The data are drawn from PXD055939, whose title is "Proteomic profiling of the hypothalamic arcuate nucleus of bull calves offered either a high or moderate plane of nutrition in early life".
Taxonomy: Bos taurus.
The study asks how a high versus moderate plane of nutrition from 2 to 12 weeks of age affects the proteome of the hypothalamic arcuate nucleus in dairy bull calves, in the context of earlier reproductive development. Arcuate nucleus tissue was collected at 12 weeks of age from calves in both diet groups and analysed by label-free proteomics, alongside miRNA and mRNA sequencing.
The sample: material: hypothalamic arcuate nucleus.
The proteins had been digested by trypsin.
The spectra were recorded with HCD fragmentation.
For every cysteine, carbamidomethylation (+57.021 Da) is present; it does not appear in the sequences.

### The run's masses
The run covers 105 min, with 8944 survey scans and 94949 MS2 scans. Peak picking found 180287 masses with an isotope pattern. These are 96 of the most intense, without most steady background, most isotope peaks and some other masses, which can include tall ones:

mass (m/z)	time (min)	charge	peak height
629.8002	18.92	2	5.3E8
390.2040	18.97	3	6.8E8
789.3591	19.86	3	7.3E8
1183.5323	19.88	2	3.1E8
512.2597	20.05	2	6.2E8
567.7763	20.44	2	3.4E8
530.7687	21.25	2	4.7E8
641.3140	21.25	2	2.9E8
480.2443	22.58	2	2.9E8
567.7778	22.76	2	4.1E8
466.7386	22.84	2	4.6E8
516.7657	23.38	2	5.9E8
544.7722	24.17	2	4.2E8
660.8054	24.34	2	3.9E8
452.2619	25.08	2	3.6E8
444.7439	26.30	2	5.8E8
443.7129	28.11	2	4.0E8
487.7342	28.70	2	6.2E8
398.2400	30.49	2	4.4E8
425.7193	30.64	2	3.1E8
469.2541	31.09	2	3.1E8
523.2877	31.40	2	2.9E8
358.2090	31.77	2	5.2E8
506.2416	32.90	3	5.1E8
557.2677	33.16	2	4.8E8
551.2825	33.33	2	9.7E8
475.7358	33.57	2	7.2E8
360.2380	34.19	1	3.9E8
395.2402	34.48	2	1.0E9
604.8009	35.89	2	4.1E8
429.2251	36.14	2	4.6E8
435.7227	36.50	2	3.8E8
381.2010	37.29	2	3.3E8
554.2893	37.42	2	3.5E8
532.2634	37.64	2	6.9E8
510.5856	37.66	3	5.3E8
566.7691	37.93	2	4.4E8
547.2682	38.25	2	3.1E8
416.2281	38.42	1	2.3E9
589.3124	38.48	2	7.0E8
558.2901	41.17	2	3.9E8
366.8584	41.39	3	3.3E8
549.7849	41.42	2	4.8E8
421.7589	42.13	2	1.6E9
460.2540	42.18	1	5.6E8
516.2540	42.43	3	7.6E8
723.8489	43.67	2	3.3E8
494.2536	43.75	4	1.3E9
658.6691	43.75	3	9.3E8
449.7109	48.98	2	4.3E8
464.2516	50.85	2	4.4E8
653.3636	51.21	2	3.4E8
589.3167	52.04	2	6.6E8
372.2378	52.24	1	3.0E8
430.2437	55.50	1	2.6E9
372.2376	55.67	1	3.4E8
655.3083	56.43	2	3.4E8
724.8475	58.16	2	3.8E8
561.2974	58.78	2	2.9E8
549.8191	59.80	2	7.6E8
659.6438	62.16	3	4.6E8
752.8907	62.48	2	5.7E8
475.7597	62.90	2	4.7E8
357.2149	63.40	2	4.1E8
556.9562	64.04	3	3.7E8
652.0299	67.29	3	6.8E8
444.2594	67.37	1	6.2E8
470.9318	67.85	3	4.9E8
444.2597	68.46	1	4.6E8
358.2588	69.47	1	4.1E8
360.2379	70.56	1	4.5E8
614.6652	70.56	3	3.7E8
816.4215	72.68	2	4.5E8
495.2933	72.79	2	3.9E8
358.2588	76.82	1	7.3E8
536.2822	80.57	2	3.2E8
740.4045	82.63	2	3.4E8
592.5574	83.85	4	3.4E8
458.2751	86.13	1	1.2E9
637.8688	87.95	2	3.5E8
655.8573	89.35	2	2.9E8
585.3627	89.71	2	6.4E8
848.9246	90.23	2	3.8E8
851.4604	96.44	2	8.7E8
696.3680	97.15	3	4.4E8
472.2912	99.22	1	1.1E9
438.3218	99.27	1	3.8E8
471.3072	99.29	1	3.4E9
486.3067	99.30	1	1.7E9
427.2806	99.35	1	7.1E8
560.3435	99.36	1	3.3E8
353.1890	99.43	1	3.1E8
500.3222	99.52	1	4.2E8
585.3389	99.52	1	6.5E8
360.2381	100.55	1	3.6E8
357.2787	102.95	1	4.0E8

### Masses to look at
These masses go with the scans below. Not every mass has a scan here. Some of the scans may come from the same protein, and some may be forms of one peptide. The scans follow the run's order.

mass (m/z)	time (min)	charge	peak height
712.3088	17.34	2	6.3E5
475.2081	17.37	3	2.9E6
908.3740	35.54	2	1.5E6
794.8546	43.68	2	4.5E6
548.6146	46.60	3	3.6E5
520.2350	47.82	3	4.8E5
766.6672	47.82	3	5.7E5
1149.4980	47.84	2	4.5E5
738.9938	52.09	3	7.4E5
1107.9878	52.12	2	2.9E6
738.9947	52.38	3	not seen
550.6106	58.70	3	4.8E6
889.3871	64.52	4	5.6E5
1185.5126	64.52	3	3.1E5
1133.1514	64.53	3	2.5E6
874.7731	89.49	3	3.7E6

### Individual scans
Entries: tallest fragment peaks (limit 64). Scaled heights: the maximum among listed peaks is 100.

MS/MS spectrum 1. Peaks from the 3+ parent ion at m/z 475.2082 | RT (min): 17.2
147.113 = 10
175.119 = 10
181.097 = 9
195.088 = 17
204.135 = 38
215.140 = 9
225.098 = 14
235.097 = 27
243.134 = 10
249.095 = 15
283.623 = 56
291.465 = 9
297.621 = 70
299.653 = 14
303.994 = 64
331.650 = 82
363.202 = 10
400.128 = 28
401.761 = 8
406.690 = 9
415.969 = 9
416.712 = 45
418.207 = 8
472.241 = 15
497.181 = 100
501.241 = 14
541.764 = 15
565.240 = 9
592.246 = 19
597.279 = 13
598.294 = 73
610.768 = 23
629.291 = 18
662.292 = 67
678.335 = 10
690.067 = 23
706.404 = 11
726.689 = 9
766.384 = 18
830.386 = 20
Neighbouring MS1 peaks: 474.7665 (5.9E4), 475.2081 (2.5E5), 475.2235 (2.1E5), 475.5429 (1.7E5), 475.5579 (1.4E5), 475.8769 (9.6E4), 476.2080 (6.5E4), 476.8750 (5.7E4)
Call: HM[Oxidation]DPPPAPM[Oxidation]QDR - 99%
Fragment assignments: {"y1": 175.119, "b4^2": 249.095, "b5^2": 297.621, "y5-CH4SO^2": 299.653, "y5^2": 331.650, "internal PPPA": 363.202, "b3": 400.128, "y7-H2O^2": 406.690, "y3": 418.207, "b4": 497.181, "y4-CH4SO": 501.241, "y4": 565.240, "y5-CH4SO": 598.294, "y5": 662.292, "y7-CH4SO": 766.384, "y7": 830.386}

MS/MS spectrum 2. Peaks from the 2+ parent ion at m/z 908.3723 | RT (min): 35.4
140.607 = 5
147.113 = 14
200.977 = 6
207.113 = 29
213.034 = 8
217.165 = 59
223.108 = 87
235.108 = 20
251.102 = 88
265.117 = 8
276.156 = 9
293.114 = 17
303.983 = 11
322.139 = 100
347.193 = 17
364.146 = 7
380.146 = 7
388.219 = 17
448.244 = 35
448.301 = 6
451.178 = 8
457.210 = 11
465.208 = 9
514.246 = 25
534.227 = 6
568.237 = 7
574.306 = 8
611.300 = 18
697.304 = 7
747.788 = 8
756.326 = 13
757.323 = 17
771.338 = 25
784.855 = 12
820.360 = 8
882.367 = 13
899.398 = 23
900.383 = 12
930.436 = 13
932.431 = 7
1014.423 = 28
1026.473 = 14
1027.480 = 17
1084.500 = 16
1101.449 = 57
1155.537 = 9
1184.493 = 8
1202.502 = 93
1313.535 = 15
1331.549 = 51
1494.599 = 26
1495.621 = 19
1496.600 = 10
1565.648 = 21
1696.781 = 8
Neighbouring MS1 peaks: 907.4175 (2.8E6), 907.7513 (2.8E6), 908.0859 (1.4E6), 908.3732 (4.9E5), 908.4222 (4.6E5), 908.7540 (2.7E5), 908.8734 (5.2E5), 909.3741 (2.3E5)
Call: SYAYETSDQCYTAEK - 99%
Fragment assignments: {"y1": 147.113, "internal YA-CO": 207.113, "a2": 223.108, "internal YA": 235.108, "b2": 251.102, "internal YT": 265.117, "y2": 276.156, "internal YE": 293.114, "b3": 322.139, "y3": 347.193, "y4": 448.244, "y5": 611.300, "y6": 771.338, "y7-NH3": 882.367, "y7": 899.398, "y8": 1014.423, "y9": 1101.449, "y10-H2O": 1184.493, "y10": 1202.502, "y11-H2O": 1313.535, "y11": 1331.549, "y12": 1494.599, "y13": 1565.648}

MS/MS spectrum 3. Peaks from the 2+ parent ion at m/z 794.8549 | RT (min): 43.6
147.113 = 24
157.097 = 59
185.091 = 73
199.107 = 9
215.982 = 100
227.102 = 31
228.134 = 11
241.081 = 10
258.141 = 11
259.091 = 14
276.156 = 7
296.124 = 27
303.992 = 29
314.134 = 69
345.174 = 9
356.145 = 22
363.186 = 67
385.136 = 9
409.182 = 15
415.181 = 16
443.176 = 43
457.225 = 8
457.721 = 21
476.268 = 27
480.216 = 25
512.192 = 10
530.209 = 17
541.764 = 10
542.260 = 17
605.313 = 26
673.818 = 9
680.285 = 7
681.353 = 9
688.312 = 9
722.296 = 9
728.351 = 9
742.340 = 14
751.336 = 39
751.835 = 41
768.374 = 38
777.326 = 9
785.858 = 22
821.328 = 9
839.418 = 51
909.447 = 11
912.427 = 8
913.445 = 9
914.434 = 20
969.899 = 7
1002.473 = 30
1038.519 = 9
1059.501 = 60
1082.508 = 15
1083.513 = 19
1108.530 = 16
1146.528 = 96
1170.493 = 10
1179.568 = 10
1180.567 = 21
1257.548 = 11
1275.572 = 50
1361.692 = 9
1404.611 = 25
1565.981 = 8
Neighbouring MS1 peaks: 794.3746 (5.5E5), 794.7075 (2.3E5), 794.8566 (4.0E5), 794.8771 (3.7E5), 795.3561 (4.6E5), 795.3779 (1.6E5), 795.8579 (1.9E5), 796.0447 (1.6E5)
Call: SPEESGYAYEISEK - 99%
Fragment assignments: {"y1": 147.113, "a2": 157.097, "b2": 185.091, "internal PE-CO": 199.107, "internal PE": 227.102, "internal EE-H2O": 241.081, "y2-H2O": 258.141, "internal EE": 259.091, "y2": 276.156, "b3-H2O": 296.124, "b3": 314.134, "y3-H2O": 345.174, "internal PEE": 356.145, "y3": 363.186, "a4": 415.181, "b4": 443.176, "y4": 476.268, "b5-H2O": 512.192, "b5": 530.209, "y5": 605.313, "y13^2": 751.336, "y13^2 isotope": 751.835, "y6": 768.374, "b8": 821.328, "y7": 839.418, "y8": 1002.473, "y9": 1059.501, "y10": 1146.528, "y11": 1275.572, "y12": 1404.611}

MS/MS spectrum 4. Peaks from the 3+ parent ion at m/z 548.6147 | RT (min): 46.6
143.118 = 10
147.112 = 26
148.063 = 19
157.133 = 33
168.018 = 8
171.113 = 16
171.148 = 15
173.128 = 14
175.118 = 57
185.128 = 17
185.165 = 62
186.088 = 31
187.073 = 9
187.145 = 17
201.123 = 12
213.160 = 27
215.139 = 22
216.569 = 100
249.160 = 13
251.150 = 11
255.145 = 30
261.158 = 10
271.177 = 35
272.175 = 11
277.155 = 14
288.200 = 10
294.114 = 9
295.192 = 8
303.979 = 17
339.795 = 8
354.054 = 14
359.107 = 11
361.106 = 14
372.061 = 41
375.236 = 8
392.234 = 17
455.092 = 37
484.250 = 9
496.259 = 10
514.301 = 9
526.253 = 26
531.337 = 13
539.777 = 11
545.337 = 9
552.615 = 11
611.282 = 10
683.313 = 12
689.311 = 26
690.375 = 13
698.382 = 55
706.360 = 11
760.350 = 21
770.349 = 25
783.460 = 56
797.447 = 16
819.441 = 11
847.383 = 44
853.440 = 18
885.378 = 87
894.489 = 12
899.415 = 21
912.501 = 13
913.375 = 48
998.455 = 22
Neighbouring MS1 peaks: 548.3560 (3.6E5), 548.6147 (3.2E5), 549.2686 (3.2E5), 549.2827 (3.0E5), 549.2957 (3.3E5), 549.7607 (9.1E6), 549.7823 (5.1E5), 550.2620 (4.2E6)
Call: TIRTPEVSAYSYEK - 99%
Fragment assignments: {"y1": 147.112, "a2": 187.145, "b2": 215.139, "y4": 526.253, "y5": 689.311, "b6": 698.382, "y6": 760.350, "b7": 797.447, "y7": 847.383}

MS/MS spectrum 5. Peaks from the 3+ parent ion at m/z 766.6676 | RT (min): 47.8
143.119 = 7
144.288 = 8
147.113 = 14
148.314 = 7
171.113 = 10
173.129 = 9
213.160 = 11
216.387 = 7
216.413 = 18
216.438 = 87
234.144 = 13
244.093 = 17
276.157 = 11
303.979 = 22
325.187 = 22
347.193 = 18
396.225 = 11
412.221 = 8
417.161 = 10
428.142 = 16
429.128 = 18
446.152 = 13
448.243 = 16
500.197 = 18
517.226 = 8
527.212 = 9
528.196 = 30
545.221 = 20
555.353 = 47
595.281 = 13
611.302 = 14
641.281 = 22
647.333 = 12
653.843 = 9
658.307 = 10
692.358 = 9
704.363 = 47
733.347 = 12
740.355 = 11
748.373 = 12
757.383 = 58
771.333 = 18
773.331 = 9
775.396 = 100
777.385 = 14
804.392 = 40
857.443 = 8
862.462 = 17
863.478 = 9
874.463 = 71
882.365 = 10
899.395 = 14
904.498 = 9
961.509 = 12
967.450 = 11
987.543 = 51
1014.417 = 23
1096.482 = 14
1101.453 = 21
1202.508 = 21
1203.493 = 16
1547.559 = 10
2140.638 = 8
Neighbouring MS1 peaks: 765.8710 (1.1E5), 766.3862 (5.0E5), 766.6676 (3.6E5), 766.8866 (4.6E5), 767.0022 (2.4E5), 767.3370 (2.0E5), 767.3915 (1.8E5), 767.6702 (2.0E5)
Relative to scan 2, the neutral mass is about 482.25 Da heavier. Recurring here: scan 2's y3, y4, y5, y6, y7, y8, y9 and y10. Shifted by that mass: scan 2's b2 to 733.347 (b7 here), b3 to 804.392 (b8 here).
Call: APQVSSYAYETSDQCYTAEK - 99%
Fragment assignments: {"y1": 147.113, "y2": 276.157, "internal PQV": 325.187, "y3": 347.193, "b4": 396.225, "internal PQVS": 412.221, "y4": 448.243, "internal YAYE": 527.212, "y5": 611.302, "b7": 733.347, "y6": 771.333, "b8": 804.392, "y7-NH3": 882.365, "y7": 899.395, "b9": 967.450, "y8": 1014.417, "b10": 1096.482, "y9": 1101.453, "y10": 1202.508}
Likely interfering peptide: QDSDVLVAGGNIESK/2 at m/z 766.38, with y2 234.144, b2 244.093, b4 446.152, b5 545.221, y6 647.333, b6 658.307, y7 704.363, y8 775.396, y9 874.463, y10 987.543

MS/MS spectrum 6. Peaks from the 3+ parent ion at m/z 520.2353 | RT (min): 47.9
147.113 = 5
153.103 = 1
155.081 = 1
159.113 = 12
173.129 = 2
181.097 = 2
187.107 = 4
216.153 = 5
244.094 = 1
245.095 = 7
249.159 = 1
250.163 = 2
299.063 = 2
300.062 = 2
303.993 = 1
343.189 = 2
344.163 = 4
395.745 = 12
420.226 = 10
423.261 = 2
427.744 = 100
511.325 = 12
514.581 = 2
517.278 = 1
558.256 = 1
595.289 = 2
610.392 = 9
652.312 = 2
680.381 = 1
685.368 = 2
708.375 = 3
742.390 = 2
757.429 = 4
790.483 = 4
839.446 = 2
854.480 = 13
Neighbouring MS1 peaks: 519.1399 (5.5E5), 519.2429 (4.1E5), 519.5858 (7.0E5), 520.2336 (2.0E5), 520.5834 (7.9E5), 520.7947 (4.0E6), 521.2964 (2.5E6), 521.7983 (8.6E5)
Call: SPEDGGYAYEITEK - 60%
Fragment assignments: {"y1": 147.113}
Likely interfering peptide: SVPM[Oxidation]VPPGIK/2 at m/z 520.79, with b2 187.107, y5 511.325, y6 610.392, y7 757.429, y8 854.480

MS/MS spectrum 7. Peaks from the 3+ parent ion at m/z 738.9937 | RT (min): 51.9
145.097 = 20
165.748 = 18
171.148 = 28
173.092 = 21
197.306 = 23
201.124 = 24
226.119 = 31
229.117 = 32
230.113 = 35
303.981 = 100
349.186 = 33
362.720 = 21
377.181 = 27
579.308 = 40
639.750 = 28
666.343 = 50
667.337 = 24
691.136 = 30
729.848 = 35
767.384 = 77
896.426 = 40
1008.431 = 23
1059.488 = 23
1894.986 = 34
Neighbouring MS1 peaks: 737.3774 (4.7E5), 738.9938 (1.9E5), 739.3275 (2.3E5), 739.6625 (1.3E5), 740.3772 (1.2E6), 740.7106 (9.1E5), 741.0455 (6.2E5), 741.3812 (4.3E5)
Call: TAGFPESESYSYETSTTTTR - 90%
Fragment assignments: {"a2": 145.097, "b2": 173.092, "b3": 230.113, "a4": 349.186, "b4": 377.181, "y5": 579.308, "y6": 666.343, "y7": 767.384, "y8": 896.426, "y9": 1059.488}

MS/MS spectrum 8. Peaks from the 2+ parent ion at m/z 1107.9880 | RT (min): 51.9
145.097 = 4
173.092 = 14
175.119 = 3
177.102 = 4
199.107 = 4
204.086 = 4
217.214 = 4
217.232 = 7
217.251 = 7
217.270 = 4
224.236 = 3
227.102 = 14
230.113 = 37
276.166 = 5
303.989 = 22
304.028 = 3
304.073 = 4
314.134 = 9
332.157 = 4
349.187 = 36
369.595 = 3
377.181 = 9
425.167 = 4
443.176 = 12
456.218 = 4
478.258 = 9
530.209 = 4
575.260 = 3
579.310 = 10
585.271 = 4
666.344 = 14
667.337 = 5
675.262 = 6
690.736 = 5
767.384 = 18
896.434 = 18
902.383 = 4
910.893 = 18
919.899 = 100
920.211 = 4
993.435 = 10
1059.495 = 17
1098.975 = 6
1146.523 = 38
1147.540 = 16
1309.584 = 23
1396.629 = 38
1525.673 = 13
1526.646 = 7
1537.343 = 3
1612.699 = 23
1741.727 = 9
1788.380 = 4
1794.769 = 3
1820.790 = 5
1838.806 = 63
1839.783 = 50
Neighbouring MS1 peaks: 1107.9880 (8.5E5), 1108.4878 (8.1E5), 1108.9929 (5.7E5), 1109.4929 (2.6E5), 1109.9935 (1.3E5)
The same neutral mass as scan 7, in a different charge state and at about the same time. Recurring here: that scan's b2, b3, b4, y5, y6, y7, y8 and y9.
Call: TAGFPESESYSYETSTTTTR - 99%
Fragment assignments: {"a2": 145.097, "b2": 173.092, "y1": 175.119, "internal PE-CO": 199.107, "internal PE": 227.102, "b3": 230.113, "y2": 276.166, "internal PES": 314.134, "a4": 349.187, "b4": 377.181, "internal PESE": 443.176, "b5-H2O": 456.218, "y4": 478.258, "internal PESES": 530.209, "y5": 579.310, "b6-H2O": 585.271, "y6": 666.344, "y7": 767.384, "y8": 896.434, "y16-H2O^2": 910.893, "y16^2": 919.899, "y17^2": 993.435, "y9": 1059.495, "precursor-H2O^2": 1098.975, "y10": 1146.523, "y11": 1309.584, "y12": 1396.629, "y13": 1525.673, "y14": 1612.699, "y15": 1741.727, "y16-H2O": 1820.790, "y16": 1838.806}

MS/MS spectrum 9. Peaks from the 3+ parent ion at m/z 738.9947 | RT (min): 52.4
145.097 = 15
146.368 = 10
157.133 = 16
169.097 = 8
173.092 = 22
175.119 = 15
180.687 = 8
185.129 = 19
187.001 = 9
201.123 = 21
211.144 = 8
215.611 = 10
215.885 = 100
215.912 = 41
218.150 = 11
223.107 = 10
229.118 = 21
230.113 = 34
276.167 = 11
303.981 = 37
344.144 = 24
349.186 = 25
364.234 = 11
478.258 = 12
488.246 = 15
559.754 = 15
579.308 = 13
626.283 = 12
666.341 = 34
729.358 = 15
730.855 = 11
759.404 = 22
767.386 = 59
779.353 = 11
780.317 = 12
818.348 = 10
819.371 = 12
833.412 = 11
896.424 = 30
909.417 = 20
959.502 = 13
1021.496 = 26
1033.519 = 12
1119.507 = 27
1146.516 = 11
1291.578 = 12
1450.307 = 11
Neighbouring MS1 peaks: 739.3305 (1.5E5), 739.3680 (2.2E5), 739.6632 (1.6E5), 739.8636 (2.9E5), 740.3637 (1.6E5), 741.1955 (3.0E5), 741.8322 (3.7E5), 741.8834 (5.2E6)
The same neutral mass as scan 8, at another charge and at about the same time. The peaks in common include that scan's y1, y2, y4, y5, y6, y7, y8 and y10.
Call: TAGFPESESYSYETSTTTTR - 99%
Fragment assignments: {"a2": 145.097, "b2": 173.092, "y1": 175.119, "b3": 230.113, "y2": 276.167, "y4": 478.258, "y5": 579.308, "y6": 666.341, "y7": 767.386, "y8": 896.424, "y10": 1146.516, "y11-H2O": 1291.578}

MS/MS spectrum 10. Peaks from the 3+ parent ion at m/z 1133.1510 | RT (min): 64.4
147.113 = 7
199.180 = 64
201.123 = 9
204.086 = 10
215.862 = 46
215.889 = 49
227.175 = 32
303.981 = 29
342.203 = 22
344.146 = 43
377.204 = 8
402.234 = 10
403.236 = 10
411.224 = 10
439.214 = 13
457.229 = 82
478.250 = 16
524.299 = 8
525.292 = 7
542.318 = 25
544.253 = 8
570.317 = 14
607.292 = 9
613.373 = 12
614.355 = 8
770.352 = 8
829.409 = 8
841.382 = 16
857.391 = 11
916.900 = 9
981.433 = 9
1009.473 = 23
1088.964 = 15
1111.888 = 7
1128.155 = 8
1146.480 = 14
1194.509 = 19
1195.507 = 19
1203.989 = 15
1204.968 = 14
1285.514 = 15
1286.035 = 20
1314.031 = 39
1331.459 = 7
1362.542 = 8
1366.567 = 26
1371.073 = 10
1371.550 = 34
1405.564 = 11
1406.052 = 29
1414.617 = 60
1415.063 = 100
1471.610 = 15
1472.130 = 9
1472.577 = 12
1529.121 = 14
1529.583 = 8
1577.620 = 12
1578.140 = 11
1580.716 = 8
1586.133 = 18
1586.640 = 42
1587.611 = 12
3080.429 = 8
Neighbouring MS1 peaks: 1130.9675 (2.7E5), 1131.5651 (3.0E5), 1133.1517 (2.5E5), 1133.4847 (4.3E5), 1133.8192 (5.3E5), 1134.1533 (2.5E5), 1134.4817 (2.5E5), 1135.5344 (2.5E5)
Call: LLDDISNGYDDSEEGGHTLGDSSYSYETTEK - 99%
Fragment assignments: {"y1": 147.113, "a2": 199.180, "internal IS": 201.123, "b2": 227.175, "b3": 342.203, "internal LDD": 344.146, "y3": 377.204, "b4-H2O": 439.214, "b4": 457.229, "y4": 478.250, "a5": 542.318, "b5": 570.317, "y5": 607.292, "y6": 770.352, "y7": 857.391, "y20^2": 1088.964, "y21^2": 1146.480, "y10": 1194.509, "y10 isotope": 1195.507, "y22^2": 1203.989, "y23^2": 1285.514, "y24^2": 1314.031, "y25-NH3^2": 1362.542, "y12": 1366.567, "y25^2": 1371.073, "y26-H2O^2": 1405.564, "y26-NH3^2": 1406.052, "y29-NH3^2": 1577.620, "y14": 1580.716, "y29^2": 1586.133, "y29^2 isotope": 1586.640}

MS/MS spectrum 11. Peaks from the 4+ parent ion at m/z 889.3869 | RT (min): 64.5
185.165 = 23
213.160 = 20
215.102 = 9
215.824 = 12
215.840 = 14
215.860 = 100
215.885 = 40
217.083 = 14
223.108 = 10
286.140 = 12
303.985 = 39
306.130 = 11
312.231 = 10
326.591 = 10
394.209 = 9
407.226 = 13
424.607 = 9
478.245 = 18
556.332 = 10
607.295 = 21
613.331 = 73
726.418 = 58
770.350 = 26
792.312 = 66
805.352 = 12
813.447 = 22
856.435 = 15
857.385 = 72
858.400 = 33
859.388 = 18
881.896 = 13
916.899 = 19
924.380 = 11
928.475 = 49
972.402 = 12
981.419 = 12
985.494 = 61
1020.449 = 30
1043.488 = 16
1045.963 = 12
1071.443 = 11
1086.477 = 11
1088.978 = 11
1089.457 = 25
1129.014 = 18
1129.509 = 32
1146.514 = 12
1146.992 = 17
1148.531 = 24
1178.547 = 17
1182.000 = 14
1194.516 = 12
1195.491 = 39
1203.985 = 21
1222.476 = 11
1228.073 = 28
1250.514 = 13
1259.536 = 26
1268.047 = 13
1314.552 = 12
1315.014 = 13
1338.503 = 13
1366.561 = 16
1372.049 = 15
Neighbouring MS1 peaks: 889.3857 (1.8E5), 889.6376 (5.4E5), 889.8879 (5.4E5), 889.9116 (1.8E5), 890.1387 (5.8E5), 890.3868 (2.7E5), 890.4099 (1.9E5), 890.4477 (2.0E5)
Relative to scan 10, the neutral mass is about 157.09 Da heavier. Recurring here: that scan's y4, y5, y6, y7, y10, y12, y20^2 and y22^2.
Call: RLLDDISN[Deamidated]GYDDSEEGGHTLGDSSYSYETTEK - 90%
Fragment assignments: {"internal SE": 217.083, "internal LGD": 286.140, "b7^2": 407.226, "y4": 478.245, "y5": 607.295, "b5": 613.331, "b6": 726.418, "y6": 770.350, "b7": 813.447, "y7": 857.385, "y15^2": 859.388, "b8": 928.475, "y18-NH3^2": 972.402, "y27^3": 981.419, "b9": 985.494, "y8": 1020.449, "b20-NH3^2": 1086.477, "y20^2": 1088.978, "y9-H2O": 1089.457, "y10": 1194.516, "y22-NH3^2": 1195.491, "y22^2": 1203.985, "b24-NH3^2": 1259.536, "b24^2": 1268.047, "y12": 1366.561}

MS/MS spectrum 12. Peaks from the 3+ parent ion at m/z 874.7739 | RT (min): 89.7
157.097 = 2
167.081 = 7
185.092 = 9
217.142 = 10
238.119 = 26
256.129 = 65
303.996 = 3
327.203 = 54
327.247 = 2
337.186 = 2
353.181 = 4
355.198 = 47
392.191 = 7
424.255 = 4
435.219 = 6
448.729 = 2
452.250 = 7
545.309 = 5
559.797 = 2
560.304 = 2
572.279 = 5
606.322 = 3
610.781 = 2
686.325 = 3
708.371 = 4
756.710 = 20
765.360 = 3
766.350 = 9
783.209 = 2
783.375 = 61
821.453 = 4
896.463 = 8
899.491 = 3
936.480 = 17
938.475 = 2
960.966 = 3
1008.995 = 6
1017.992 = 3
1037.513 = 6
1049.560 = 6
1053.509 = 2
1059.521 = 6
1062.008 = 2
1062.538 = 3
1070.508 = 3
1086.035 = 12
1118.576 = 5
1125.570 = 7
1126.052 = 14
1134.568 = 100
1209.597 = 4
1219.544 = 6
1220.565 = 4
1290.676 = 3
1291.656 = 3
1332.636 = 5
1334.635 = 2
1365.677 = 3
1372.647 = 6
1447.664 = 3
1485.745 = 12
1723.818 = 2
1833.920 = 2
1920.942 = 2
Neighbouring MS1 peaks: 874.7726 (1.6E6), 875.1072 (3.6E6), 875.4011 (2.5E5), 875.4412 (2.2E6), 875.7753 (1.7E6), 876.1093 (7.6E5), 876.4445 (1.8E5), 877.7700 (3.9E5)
Call: PSAVPPGPPVYLDLCYIPNHSNSK - 99%
Fragment assignments: {"a2": 157.097, "b2-H2O": 167.081, "b2": 185.092, "b3-H2O": 238.119, "b3": 256.129, "a4": 327.203, "b4-H2O": 337.186, "b4": 355.198, "y7^2": 392.191, "a5": 424.255, "y4": 435.219, "y8^2": 448.729, "b5": 452.250, "internal PPGPPV": 545.309, "y5": 572.279, "b7": 606.322, "y6": 686.325, "y7-H2O": 765.360, "y7-NH3": 766.350, "y7": 783.375, "y8": 896.463, "b10": 899.491, "y17^2": 1008.995, "y18^2": 1037.513, "y9": 1059.521, "y19^2": 1086.035, "y20-NH3^2": 1126.052, "y20^2": 1134.568, "y10": 1219.544, "b13": 1290.676, "y11": 1332.636, "y12": 1447.664, "y14": 1723.818}

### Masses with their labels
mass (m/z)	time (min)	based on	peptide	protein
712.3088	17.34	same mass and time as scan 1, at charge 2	HM[Oxidation]DPPPAPM[Oxidation]QDR	MAP1B
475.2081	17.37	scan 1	HM[Oxidation]DPPPAPM[Oxidation]QDR	MAP1B
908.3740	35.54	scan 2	SYAYETSDQCYTAEK	MAP1B
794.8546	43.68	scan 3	SPEESGYAYEISEK	MAP1B
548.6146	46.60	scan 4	TIRTPEVSAYSYEK	MAP1B
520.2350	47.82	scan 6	SPEDGGYAYEITEK (uncertain)	MAP1B, if the peptide is right
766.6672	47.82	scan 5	APQVSSYAYETSDQCYTAEK	MAP1B
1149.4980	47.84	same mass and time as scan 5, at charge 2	APQVSSYAYETSDQCYTAEK	MAP1B
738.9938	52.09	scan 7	TAGFPESESYSYETSTTTTR	MAP1B
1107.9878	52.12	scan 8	TAGFPESESYSYETSTTTTR	MAP1B
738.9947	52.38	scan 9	TAGFPESESYSYETSTTTTR	MAP1B
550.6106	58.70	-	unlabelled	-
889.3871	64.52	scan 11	RLLDDISN[Deamidated]GYDDSEEGGHTLGDSSYSYETTEK	MAP1B
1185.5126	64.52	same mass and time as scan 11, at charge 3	RLLDDISN[Deamidated]GYDDSEEGGHTLGDSSYSYETTEK	MAP1B
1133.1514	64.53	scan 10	LLDDISNGYDDSEEGGHTLGDSSYSYETTEK	MAP1B
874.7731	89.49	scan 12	PSAVPPGPPVYLDLCYIPNHSNSK	MAP1B

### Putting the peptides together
- Scans 1, 2, 3, 4, 5, 7, 8, 9, 10, 11 and 12: 9 peptides of Microtubule associated protein 1B (MAP1B, A0A3Q1MTY6). These scans cover residues 1944-1971, 1977-2028, 2046-2065, 2192-2203 and 2342-2365 of its 2463 residues. Scan 6 may belong here too.